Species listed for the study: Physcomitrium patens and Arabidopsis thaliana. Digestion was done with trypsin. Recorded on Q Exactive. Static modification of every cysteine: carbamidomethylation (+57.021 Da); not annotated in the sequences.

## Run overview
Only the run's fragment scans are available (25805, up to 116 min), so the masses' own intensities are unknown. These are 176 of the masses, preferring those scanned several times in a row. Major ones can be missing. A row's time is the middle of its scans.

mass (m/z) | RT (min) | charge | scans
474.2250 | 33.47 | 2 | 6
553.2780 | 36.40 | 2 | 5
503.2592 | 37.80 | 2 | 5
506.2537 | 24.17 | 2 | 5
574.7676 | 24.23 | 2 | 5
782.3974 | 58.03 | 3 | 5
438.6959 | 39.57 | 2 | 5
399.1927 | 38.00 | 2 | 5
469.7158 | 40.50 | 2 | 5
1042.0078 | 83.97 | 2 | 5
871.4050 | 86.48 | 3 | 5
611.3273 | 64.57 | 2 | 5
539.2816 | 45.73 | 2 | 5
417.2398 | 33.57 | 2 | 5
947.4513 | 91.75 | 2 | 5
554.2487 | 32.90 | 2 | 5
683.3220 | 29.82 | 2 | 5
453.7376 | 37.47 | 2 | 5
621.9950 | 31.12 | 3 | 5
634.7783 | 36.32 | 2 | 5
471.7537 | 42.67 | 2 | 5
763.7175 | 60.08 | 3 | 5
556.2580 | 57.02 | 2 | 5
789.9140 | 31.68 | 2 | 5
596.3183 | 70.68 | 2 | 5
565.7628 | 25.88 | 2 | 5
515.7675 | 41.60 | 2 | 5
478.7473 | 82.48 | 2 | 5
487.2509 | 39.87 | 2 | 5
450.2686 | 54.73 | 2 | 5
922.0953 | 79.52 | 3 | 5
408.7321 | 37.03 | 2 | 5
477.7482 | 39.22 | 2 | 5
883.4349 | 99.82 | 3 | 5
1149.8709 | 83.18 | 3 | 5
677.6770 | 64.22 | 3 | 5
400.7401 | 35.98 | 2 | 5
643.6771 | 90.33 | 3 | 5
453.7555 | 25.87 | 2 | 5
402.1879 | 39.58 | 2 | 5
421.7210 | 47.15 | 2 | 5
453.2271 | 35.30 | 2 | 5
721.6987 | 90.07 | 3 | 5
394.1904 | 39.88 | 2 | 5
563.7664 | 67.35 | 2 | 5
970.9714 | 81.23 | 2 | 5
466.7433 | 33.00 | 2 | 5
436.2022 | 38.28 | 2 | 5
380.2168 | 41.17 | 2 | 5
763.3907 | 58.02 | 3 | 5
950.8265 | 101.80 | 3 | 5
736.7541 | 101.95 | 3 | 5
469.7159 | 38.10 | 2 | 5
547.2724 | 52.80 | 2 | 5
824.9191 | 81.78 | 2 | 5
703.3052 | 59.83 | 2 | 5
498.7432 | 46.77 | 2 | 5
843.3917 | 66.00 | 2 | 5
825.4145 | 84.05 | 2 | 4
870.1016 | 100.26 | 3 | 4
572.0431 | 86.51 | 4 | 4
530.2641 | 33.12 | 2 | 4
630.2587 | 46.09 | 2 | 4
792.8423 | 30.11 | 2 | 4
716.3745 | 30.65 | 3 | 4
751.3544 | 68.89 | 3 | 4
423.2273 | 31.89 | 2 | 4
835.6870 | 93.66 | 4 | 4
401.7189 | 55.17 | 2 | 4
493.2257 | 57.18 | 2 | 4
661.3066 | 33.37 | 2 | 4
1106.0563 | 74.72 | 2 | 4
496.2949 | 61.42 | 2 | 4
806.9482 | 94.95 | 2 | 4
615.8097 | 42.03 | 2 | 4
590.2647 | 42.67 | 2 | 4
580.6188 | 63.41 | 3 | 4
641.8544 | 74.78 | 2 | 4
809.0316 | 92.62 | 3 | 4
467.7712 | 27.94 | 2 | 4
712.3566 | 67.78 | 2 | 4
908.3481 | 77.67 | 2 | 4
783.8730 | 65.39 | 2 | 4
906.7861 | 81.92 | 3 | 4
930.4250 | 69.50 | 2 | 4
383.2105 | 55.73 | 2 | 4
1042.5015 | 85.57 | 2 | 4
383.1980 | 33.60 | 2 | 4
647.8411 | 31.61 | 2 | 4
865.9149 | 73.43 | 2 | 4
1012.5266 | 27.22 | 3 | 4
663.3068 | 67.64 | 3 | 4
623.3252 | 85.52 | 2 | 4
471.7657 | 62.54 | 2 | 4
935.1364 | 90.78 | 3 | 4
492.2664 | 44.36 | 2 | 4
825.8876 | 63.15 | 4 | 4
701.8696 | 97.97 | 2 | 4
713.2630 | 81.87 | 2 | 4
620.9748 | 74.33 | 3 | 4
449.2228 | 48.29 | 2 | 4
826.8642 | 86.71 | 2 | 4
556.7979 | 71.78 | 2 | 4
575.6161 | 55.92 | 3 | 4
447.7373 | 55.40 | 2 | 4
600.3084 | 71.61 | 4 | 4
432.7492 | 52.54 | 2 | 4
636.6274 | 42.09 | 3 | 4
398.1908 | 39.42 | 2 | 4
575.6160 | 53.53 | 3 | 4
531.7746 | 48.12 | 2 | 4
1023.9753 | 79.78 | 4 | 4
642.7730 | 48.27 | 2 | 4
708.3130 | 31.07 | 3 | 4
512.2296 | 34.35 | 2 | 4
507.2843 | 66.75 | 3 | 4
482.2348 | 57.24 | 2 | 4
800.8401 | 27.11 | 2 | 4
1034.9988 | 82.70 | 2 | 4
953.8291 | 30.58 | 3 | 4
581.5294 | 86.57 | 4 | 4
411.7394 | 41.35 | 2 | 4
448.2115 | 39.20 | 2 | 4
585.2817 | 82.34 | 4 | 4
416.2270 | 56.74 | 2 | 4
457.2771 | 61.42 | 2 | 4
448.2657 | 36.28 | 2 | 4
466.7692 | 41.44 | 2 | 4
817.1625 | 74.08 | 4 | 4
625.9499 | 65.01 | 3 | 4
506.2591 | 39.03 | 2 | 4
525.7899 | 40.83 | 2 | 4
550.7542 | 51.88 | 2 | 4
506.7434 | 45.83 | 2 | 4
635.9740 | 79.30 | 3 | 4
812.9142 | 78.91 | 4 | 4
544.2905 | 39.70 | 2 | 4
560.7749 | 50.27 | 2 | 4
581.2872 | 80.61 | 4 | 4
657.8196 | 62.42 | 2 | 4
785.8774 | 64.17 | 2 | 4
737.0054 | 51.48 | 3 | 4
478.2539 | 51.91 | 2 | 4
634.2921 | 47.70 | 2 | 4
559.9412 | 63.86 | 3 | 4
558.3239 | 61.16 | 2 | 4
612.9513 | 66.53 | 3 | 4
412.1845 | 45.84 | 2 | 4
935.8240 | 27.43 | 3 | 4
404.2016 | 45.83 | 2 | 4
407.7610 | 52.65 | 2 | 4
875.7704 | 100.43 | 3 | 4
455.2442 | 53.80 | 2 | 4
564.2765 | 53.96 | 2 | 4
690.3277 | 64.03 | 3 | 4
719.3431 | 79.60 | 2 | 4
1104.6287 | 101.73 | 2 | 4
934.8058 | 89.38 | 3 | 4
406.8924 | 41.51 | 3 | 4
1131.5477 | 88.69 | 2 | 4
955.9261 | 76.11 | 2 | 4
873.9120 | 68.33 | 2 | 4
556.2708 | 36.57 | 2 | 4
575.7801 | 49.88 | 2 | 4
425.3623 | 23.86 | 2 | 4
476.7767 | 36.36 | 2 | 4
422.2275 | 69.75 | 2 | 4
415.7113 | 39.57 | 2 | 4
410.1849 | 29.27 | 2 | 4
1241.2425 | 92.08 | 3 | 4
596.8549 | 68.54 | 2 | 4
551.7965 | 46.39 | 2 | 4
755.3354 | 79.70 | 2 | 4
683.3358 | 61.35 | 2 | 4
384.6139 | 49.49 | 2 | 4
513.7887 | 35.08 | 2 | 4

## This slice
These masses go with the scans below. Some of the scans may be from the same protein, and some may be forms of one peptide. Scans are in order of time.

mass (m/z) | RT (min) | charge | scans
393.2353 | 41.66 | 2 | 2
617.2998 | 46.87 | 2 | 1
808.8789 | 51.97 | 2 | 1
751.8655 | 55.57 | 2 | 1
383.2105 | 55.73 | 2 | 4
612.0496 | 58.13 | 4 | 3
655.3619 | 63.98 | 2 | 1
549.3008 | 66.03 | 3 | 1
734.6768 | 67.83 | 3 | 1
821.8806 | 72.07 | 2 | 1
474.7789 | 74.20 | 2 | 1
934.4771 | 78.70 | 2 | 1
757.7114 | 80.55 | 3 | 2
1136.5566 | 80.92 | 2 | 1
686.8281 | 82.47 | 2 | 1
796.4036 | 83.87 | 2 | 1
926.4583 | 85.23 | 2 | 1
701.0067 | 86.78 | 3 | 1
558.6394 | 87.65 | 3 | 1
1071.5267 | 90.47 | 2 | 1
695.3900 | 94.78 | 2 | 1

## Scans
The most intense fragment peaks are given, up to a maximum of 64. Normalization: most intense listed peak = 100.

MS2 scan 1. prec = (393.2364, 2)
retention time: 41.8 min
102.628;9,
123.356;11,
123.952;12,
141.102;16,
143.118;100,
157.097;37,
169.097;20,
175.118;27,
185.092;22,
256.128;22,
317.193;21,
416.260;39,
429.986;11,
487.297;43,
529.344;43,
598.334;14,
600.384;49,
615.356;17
Ion assignments: y_6 (600.384), y_5 (529.344), y_4 (416.260), a_2 (157.097), y_1 (175.118), b_2 (185.092), b_3 (256.128), y_3 (317.193), PA internal (169.097), PA-CO internal (141.102)
Call: SPALVAAR via the M+1 peak
P(correct): 99%

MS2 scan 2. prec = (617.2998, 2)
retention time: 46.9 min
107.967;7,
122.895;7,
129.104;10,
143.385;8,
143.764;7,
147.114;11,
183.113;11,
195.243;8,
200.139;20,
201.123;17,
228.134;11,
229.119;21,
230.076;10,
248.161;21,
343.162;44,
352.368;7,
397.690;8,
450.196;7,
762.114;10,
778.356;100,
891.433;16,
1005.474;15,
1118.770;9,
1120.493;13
Ion assignments: y_7 (778.356), b_3 (343.162), b_2 (229.119), y_2 (248.161), NI-CO internal (200.139), a_2 (201.123), y_8 (891.433), y_9 (1005.474), y_10 (1120.493), y_1 (147.114), NI internal (228.134), DN internal (230.076), y_1-H2O (129.104)
Call: LDNISDDNVTK
P(correct): 99%

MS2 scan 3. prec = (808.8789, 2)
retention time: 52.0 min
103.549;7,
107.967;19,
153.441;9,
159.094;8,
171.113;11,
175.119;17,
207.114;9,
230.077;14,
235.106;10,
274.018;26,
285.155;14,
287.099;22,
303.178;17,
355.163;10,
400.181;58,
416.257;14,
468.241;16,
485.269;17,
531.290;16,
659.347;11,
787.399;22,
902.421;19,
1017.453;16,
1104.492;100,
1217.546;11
Ion assignments: y_9 (1104.492), b_4 (400.181), y_6 (787.399), GND internal (287.099), y_7 (902.421), y_2 (303.178), y_1 (175.119), y_8 (1017.453), y_4 (531.290), ND internal (230.077), b_3 (285.155), y_3 (416.257), b_2 (171.113), y_5 (659.347)
Call: LGNDISDDQQDIQR
P(correct): 99%

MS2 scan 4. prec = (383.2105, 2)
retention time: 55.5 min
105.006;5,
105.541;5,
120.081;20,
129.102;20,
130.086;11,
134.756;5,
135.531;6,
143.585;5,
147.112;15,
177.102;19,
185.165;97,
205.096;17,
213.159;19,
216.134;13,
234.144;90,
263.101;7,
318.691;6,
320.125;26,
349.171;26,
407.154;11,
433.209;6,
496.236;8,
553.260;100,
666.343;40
Ion assignments: y_5 (553.260), a_2 (185.165), y_2 (234.144), y_6 (666.343), y_3 (349.171), GFD internal (320.125), imm(F) (120.081), y_1-H2O (129.102), GF-CO internal (177.102), b_2 (213.159), GF internal (205.096), y_1 (147.112), y_2-H2O (216.134), y_1-NH3 (130.086), GFDS internal (407.154), y_4 (496.236), FD internal (263.101), LGFD internal (433.209)
Call: VLGFDSK
P(correct): 99%

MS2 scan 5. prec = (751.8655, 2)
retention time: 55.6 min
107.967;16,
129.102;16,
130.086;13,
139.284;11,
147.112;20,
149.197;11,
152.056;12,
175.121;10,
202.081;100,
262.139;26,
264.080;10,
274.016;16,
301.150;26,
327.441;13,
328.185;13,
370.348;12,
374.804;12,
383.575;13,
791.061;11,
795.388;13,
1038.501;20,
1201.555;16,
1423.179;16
Ion assignments: b_2 (202.081), y_2 (262.139), b_3 (301.150), y_9 (1038.501), y_1 (147.112), y_10 (1201.555), y_1-H2O (129.102), y_7 (795.388), y_1-NH3 (130.086)
Call: SNVYDKDSALFDK via the M+1 peak
P(correct): 99%

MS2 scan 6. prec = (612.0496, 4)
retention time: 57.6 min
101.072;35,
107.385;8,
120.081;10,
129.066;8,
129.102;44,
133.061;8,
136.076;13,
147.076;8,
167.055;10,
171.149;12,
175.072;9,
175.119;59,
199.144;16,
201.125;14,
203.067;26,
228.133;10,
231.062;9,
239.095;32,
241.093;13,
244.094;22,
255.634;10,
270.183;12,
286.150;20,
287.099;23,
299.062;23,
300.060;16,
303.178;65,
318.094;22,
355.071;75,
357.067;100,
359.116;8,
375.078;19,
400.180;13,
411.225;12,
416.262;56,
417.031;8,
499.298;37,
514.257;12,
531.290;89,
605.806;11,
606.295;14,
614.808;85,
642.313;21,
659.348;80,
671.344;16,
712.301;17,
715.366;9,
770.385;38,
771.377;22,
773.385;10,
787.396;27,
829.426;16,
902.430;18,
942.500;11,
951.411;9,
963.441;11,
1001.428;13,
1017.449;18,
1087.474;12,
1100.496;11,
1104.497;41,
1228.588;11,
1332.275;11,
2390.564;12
Against scan 3, this peptide measures about 828.43 Da heavier. Shared peaks include that scan's y_2, y_3, y_4, y_5, y_6, y_7, y_8 and y_9. Shifted by that mass: that scan's b_4 to 1228.588 (b_11 here).
Ion assignments: y_4 (531.290), b_11^2 (614.808), y_5 (659.348), y_2 (303.178), y_1 (175.119), y_3 (416.262), y_9 (1104.497), y_6-NH3 (770.385), b_4 (499.298), imm(Q) (101.072), y_6 (787.396), SD internal (203.067), GND internal (287.099), DQ internal (244.094), SDD internal (318.094), y_5-NH3 (642.313), y_2-NH3 (286.150), y_8 (1017.449), y_7 (902.430), b_12^2 (671.344), b_7 (829.426), IS internal (201.125), b_11-NH3^2 (606.295), LGND internal (400.180), y_9-NH3 (1087.474), y_4-NH3 (514.257), b_11-H2O^2 (605.806), y_19-H2O^2 (1100.496), b_8 (942.500), b_11 (1228.588), GLG internal (228.133), DD internal (231.062), SD-CO internal (175.072), AG internal (129.066), DDQ internal (359.116)
Call: KVDRW(+15.99)AGLGNDISDDQQDIQR
P(correct): 70%

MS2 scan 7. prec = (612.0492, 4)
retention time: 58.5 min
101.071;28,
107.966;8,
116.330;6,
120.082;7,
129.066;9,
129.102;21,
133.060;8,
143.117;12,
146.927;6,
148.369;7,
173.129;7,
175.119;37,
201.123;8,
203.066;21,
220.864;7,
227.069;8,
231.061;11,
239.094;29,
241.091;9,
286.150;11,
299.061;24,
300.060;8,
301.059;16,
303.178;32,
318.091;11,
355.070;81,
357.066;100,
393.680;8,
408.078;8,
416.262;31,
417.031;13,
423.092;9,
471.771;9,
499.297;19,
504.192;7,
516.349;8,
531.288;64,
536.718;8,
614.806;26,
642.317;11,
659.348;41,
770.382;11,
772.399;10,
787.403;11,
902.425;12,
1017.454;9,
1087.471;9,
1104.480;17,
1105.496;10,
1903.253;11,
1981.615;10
Relative to scan 3, the neutral mass is about 828.42 Da heavier. Recurring here: that scan's y_2, y_3, y_4, y_5, y_6, y_7, y_8 and y_9.
Ion assignments: y_4 (531.288), y_5 (659.348), y_1 (175.119), y_2 (303.178), y_3 (416.262), imm(Q) (101.071), b_11^2 (614.806), b_4 (499.297), y_9 (1104.480), y_7 (902.425), y_5-NH3 (642.317), y_6-NH3 (770.382), y_6 (787.403), y_2-NH3 (286.150), SDD internal (318.091), b_6 (772.399), y_8 (1017.454), b_8^2 (471.771), y_9-NH3 (1087.471)
Call: KVDRW(+15.99)AGLGNDISDDQQDIQR
P(correct): 70%

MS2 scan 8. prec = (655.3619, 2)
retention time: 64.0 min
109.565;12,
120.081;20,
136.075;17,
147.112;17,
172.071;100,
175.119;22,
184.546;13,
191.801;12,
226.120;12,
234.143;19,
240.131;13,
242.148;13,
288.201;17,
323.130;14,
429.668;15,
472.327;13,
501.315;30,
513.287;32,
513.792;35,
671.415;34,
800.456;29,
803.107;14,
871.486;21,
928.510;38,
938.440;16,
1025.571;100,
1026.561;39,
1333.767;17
Ion assignments: y_10 (1025.571), b_2 (172.071), y_9 (928.510), y_10^2 M+1 (513.792), y_6 (671.415), y_10^2 (513.287), y_4 (501.315), y_7 (800.456), y_1 (175.119), y_8 (871.486)
Call: GNLPGAEGLVVQR
P(correct): 99%

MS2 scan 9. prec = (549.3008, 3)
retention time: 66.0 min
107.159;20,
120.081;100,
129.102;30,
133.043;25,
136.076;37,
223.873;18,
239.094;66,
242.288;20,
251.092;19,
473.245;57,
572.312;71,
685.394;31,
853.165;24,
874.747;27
Ion assignments: b_2-H2O^2 (120.081), y_5 (572.312), y_4 (473.245), y_6 (685.394), imm(C(cam)) (133.043)
Call: KQVQICGFLVSRPN
P(correct): 60%

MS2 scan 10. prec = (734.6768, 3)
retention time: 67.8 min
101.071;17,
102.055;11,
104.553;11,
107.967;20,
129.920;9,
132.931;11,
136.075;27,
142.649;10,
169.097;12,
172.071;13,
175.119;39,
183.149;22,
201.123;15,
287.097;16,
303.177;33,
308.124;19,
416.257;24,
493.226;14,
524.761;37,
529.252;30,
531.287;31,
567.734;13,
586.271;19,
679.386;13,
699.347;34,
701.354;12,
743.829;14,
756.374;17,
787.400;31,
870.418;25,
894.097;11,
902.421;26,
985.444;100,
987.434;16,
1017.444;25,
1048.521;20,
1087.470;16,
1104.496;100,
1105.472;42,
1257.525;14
Relative to scan 3, the neutral mass is about 585.27 Da heavier. The peaks in common include that scan's y_1, y_2, y_3, y_4, y_6, y_7, y_8 and y_9. Shifted by that mass: that scan's b_2 to 756.374 (b_7 here), b_3 to 870.418 (b_8 here), b_4 to 985.444 (b_9 here).
Ion assignments: b_9 (985.444), y_9 (1104.496), y_1 (175.119), b_6 (699.347), y_2 (303.177), y_4 (531.287), y_6 (787.400), b_4 (529.252), y_7 (902.421), y_8 (1017.444), b_8 (870.418), y_3 (416.257), b_5 (586.271), b_7 (756.374), imm(Q) (101.071), y_9-NH3 (1087.470), GND internal (287.097), IS internal (201.123), b_9^2 (493.226), y_13-NH3^2 (743.829), GN internal (172.071)
Call: DRWAGLGNDISDDQQDIQR
P(correct): 99%

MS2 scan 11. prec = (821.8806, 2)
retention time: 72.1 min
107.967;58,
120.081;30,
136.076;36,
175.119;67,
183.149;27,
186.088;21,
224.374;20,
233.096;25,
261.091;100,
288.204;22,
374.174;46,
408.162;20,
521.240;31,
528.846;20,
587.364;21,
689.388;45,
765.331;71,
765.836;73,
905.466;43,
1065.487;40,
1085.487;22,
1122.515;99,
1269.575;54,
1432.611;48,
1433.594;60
Ion assignments: PM(+31.99) internal (261.091), y_10 (1122.515), y_13^2 M+1 (765.836), y_13^2 (765.331), y_1 (175.119), y_11 (1269.575), y_12 (1432.611), b_3 (374.174), y_6 (689.388), y_8 (905.466), y_9 (1065.487), b_4 (521.240), imm(F) (120.081), a_2 (183.149), PM(+31.99)-CO internal (233.096), y_2 (288.204)
Call: LPM(+31.99)FGCTDSSQVLR
P(correct): 90%

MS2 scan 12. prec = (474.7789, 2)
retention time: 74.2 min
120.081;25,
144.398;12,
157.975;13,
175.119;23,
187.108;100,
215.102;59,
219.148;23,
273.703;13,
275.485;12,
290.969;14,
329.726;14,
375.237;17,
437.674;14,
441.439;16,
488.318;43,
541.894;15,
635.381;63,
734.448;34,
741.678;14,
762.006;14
Ion assignments: a_2 (187.108), y_5 (635.381), b_2 (215.102), y_4 (488.318), y_6 (734.448), imm(F) (120.081), y_1 (175.119), y_3 (375.237)
Call: DVVFIVTR
P(correct): 99%

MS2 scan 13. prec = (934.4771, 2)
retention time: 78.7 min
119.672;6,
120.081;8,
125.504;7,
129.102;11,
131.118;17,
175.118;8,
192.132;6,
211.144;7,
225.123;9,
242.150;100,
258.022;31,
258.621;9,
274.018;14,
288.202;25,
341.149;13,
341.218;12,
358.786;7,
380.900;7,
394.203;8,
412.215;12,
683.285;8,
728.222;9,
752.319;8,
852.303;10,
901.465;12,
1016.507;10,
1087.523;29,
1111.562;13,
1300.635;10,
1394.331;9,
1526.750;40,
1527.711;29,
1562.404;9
Ion assignments: b_2 (242.150), y_13 (1526.750), y_9 (1087.523), y_2 (288.202), b_3 (341.218), y_7 (901.465), y_8 (1016.507), y_11 (1300.635), b_2-NH3 (225.123), y_1 (175.118)
Call: LQVPENVADLEQQDLR via the M+1 peak
P(correct): 98%

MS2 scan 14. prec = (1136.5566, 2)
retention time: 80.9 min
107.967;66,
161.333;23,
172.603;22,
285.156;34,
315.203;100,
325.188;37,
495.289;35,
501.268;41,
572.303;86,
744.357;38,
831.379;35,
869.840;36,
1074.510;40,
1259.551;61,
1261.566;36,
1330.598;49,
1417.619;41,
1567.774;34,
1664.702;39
Ion assignments: y_3 (315.203), y_6 (572.303), y_13 (1259.551), y_14 (1330.598), y_15 (1417.619), y_5 (501.268), y_8 (744.357), y_9 (831.379), b_16-H2O (1567.774)
Call: LGIN(+0.98)PIVM(+15.99)SAGELESGN(+0.98)AGEPAK
P(correct): 40%
Other contenders: LGINPIVM(+15.99)SAGELESGN(+0.98)AGEPAK via the M+1 peak 35%

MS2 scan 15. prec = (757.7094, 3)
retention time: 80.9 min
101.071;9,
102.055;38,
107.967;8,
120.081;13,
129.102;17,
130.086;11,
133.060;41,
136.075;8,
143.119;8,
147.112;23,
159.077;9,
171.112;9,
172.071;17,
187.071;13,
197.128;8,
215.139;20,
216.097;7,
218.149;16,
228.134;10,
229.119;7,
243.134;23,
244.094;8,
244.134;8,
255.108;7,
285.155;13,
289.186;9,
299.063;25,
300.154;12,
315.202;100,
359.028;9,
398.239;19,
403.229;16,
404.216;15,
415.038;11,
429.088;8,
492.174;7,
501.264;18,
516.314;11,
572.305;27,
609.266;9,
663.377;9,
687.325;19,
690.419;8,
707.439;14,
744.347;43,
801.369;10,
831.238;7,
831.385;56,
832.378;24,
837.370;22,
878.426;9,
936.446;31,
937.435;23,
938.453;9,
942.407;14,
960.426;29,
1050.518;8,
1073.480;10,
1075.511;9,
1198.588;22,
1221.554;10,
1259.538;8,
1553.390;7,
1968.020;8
Ion assignments: y_3 (315.202), y_9 (831.385), y_8 (744.347), imm(E) (102.055), y_10 (960.426), y_6 (572.305), y_17^2 (832.378), y_1 (147.112), y_19^2 (937.435), EL internal (243.134), EL-CO internal (215.139), y_7 (687.325), b_4 (398.239), y_5 (501.264), y_1-H2O (129.102), y_2 (218.149), b_7 (707.439), y_10-H2O (942.407), GE internal (187.071), GIN internal (285.155), GEL internal (300.154), y_1-NH3 (130.086), IN internal (228.134), b_2 (171.112), SA internal (159.077), b_7-NH3 (690.419), a_2 (143.119), GN(+0.98)A internal (244.094), SAG internal (216.097)
Call: LGINPIVM(+15.99)SAGELESGN(+0.98)AGEPAK
P(correct): 98%

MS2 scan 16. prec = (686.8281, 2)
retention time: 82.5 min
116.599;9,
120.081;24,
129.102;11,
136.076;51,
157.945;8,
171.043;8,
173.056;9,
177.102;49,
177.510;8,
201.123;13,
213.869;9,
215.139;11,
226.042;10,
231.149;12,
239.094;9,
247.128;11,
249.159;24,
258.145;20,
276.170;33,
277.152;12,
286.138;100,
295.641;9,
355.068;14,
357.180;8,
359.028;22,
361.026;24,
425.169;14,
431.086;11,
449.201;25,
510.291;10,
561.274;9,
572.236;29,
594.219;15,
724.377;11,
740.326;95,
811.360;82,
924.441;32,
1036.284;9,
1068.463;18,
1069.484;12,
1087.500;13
Ion assignments: b_3 (286.138), y_6 (740.326), y_7 (811.360), imm(Y) (136.076), y_8 (924.441), y_4 (572.236), b_4 (449.201), imm(F) (120.081), LY-CO internal (249.159), a_3 (258.145), PAFM(+31.99)D internal (594.219), y_3 (425.169), y_9 (1087.500), y_9-H2O (1069.484), LY internal (277.152), y_1-H2O (129.102), b_2 (173.056)
Call: DGLYIAPAFM(+31.99)DK
P(correct): 90%

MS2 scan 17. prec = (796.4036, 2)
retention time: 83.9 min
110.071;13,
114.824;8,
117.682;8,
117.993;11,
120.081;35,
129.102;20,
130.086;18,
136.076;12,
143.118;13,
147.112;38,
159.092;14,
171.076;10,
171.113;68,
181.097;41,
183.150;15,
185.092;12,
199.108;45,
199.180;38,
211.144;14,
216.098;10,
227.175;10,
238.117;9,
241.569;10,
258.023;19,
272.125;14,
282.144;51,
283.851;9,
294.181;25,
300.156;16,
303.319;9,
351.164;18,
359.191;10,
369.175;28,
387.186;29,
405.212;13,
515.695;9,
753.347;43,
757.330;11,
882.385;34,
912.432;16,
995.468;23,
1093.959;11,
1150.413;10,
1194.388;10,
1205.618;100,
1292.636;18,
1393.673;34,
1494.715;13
Ion assignments: y_10 (1205.618), a_2 (171.113), b_3-H2O (282.144), b_2 (199.108), y_6 (753.347), b_2-H2O (181.097), LL-CO internal (199.180), y_1 (147.112), imm(F) (120.081), y_12 (1393.673), y_7 (882.385), b_4 (387.186), b_4-H2O (369.175), y_2 (294.181), y_8 (995.468), y_1-H2O (129.102), y_11 (1292.636), y_1-NH3 (130.086), b_3 (300.156), PL-CO internal (183.150), PL internal (211.144), imm(W) (159.092), y_3-H2O (405.212), SP internal (185.092), a_4 (359.191), LL internal (227.175)
Call: PTTSPLLEGSWEFK
P(correct): 99%

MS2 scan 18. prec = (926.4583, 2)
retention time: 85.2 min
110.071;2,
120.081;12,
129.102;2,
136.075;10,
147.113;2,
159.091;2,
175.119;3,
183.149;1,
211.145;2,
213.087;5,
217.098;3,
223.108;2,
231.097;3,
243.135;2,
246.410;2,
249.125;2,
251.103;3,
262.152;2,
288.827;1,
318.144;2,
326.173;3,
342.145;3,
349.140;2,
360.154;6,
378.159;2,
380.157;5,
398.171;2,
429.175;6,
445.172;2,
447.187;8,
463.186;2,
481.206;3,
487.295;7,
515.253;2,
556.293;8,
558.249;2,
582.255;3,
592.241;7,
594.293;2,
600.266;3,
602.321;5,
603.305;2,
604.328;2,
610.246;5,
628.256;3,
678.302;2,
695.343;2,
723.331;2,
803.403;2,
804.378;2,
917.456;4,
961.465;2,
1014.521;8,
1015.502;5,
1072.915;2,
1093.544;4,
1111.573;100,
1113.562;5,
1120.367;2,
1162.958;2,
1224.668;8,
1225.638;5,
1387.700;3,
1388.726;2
Ion assignments: y_10 (1111.573), imm(F) (120.081), imm(Y) (136.075), b_4-H2O (447.187), y_9 (1014.521), y_10^2 (556.293), y_11 (1224.668), y_4 (487.295), b_3-H2O (360.154), b_5-H2O (610.246), b_2-H2O (213.087), FSY-H2O internal (380.157), y_5 (602.321), y_10-H2O (1093.544), y_8 (917.456), y_12 (1387.700), b_2 (231.097), b_5 (628.256), y_1 (175.119), SY internal (251.103), a_5 (600.266), b_6-H2O (723.331), y_7 (804.378), SY-CO internal (223.108), b_3 (378.159), LP internal (211.145), FSY internal (398.171), y_11-NH3^2 (604.328), LP-CO internal (183.149)
Call: ETFSYLPPLSDDQIAR
P(correct): 99%

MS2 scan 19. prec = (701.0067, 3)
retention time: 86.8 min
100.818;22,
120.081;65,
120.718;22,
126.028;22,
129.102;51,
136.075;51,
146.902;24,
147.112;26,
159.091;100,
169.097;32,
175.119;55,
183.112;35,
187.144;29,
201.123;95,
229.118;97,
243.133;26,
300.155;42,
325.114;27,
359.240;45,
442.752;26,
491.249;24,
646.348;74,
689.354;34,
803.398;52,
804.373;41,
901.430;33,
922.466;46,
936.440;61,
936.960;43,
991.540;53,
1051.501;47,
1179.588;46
Ion assignments: b_2 (229.118), a_2 (201.123), y_6 (646.348), imm(F) (120.081), y_16^2 (936.440), y_1 (175.119), imm(Y) (136.075), y_9 (1051.501), y_10 (1179.588), y_8 (922.466), y_3 (359.240), b_3 (300.155), EL internal (243.133)
Call: LDASEELYKEFETADLAR via the M+1 peak
P(correct): 90%

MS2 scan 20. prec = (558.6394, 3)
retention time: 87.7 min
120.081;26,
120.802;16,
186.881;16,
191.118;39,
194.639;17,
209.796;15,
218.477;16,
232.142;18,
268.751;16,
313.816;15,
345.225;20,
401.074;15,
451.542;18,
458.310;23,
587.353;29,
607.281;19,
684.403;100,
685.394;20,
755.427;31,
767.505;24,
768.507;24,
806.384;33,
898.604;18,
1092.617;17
Ion assignments: y_6 (684.403), a_2 (191.118), b_9 (806.384), y_7 (755.427), y_5 (587.353), imm(F) (120.081), y_4 (458.310), y_3 (345.225), b_6 (607.281), y_2 (232.142)
Call: FAM(+15.99)LGAAGAIAPEILGR
P(correct): 99%

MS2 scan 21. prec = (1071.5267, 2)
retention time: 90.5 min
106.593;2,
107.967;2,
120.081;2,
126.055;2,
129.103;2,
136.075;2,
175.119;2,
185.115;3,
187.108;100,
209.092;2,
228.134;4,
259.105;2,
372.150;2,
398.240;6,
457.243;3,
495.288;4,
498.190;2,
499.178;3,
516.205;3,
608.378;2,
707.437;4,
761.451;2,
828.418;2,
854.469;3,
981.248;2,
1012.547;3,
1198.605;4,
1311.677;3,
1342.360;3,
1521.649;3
Ion assignments: y_2 (187.108), b_4 (398.240), b_12 (1198.605), b_7 (707.437), b_5 (495.288), IN internal (228.134), b_8 (854.469), b_13 (1311.677), PIVM(+15.99) internal (457.243), b_10 (1012.547), NAGE internal (372.150), b_6 (608.378)
Call: LGINPIVM(+15.99)SAGELESGNAGEPA
P(correct): 90%

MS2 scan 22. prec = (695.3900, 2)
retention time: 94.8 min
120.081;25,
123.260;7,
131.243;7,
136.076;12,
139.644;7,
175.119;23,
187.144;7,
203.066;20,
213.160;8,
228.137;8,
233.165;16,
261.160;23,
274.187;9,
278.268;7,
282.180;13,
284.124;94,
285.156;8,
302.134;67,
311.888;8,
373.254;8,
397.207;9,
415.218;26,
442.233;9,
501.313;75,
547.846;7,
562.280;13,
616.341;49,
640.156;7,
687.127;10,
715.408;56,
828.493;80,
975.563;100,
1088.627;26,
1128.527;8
Ion assignments: y_9 (975.563), b_3-H2O (284.124), y_8 (828.493), y_5 (501.313), b_3 (302.134), y_7 (715.408), y_6 (616.341), b_4 (415.218), imm(F) (120.081), LF internal (261.160), y_1 (175.119), b_2 (203.066), LF-CO internal (233.165), y_2 (274.187), b_4-H2O (397.207), y_3 (373.254), VL internal (213.160)
Call: DSVLFLVDGAVVR
P(correct): 99%

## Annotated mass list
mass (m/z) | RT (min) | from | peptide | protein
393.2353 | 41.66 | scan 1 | SPALVAAR via the M+1 peak | Plastid lipid-associated protein/fibrillin conserved domain-containing protein (A0A7I3ZYK4)
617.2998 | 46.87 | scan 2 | LDNISDDNVTK | a variant or close relative of Ribulose bisphosphate carboxylase/oxygenase activase, chloroplastic (A0A2K1JCZ6)
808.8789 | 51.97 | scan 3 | LGNDISDDQQDIQR | Ribulose bisphosphate carboxylase/oxygenase activase, chloroplastic (A0A2K1JCZ6)
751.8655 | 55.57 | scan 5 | SNVYDKDSALFDK via the M+1 peak | Carbonic anhydrase (A0A7I4BP56)
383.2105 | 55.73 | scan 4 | VLGFDSK | Ribulose bisphosphate carboxylase small subunit, chloroplastic (A0A2K1JM50)
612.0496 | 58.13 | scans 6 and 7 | KVDRW(+15.99)AGLGNDISDDQQDIQR (uncertain) | Ribulose bisphosphate carboxylase/oxygenase activase, chloroplastic (A0A2K1JCZ6), if the peptide is right
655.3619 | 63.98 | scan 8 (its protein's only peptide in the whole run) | GNLPGAEGLVVQR | Clathrin heavy chain (A9U2Z4) (rests on one peptide)
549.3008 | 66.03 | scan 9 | KQVQICGFLVSRPN (uncertain) | -
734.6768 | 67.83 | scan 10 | DRWAGLGNDISDDQQDIQR | Ribulose bisphosphate carboxylase/oxygenase activase, chloroplastic (A0A2K1JCZ6)
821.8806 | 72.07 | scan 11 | LPM(+31.99)FGCTDSSQVLR | Ribulose bisphosphate carboxylase small subunit, chloroplastic (A0A2K1JM50)
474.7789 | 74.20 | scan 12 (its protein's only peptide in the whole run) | DVVFIVTR | 40S ribosomal protein S7 (A9TXW9) (rests on one peptide)
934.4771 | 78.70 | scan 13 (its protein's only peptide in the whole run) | LQVPENVADLEQQDLR via the M+1 peak | PsbP C-terminal domain-containing protein (A0A2K1IE39) (rests on one peptide)
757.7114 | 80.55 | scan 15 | LGINPIVM(+15.99)SAGELESGN(+0.98)AGEPAK | Ribulose bisphosphate carboxylase/oxygenase activase, chloroplastic (A0A2K1JCZ6)
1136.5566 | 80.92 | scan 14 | LGIN(+0.98)PIVM(+15.99)SAGELESGN(+0.98)AGEPAK (only a guess) | Ribulose bisphosphate carboxylase/oxygenase activase, chloroplastic (A0A2K1JCZ6), if the peptide is right
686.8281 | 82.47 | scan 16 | DGLYIAPAFM(+31.99)DK | Ribulose bisphosphate carboxylase/oxygenase activase, chloroplastic (A0A2K1JCZ6)
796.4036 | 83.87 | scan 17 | PTTSPLLEGSWEFK | Plastid lipid-associated protein/fibrillin conserved domain-containing protein (A0A7I3ZYK4)
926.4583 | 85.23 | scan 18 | ETFSYLPPLSDDQIAR | Ribulose bisphosphate carboxylase small subunit, chloroplastic (A0A2K1JM50)
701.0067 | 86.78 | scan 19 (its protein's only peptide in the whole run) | LDASEELYKEFETADLAR via the M+1 peak | Nop domain-containing protein (A0A2K1JUQ8) (rests on one peptide)
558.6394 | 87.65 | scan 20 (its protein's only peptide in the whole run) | FAM(+15.99)LGAAGAIAPEILGR | Chlorophyll a-b binding protein, chloroplastic (A0A2K1J8T2) (rests on one peptide)
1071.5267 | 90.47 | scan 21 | LGINPIVM(+15.99)SAGELESGNAGEPA | Ribulose bisphosphate carboxylase/oxygenase activase, chloroplastic (A0A2K1JCZ6)
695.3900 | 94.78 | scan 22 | DSVLFLVDGAVVR | xth1

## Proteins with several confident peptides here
- Scans 1 and 17: 2 peptides of Plastid lipid-associated protein/fibrillin conserved domain-containing protein (LOC112287534, A0A7I3ZYK4). These scans cover residues 141-154 and 160-167 of its 355 residues.
- Scans 2, 3, 10, 15, 16 and 21: 6 peptides of Ribulose bisphosphate carboxylase/oxygenase activase, chloroplastic (LOC112292188, A0A2K1JCZ6) or of its close relatives. Scans 6, 7 and 14 may belong here too.
- Scans 4, 11 and 18: 3 peptides of Ribulose bisphosphate carboxylase small subunit, chloroplastic (LOC112290816, A0A2K1JM50). These scans cover residues 155-170, 216-229 and 245-251 of its 265 residues.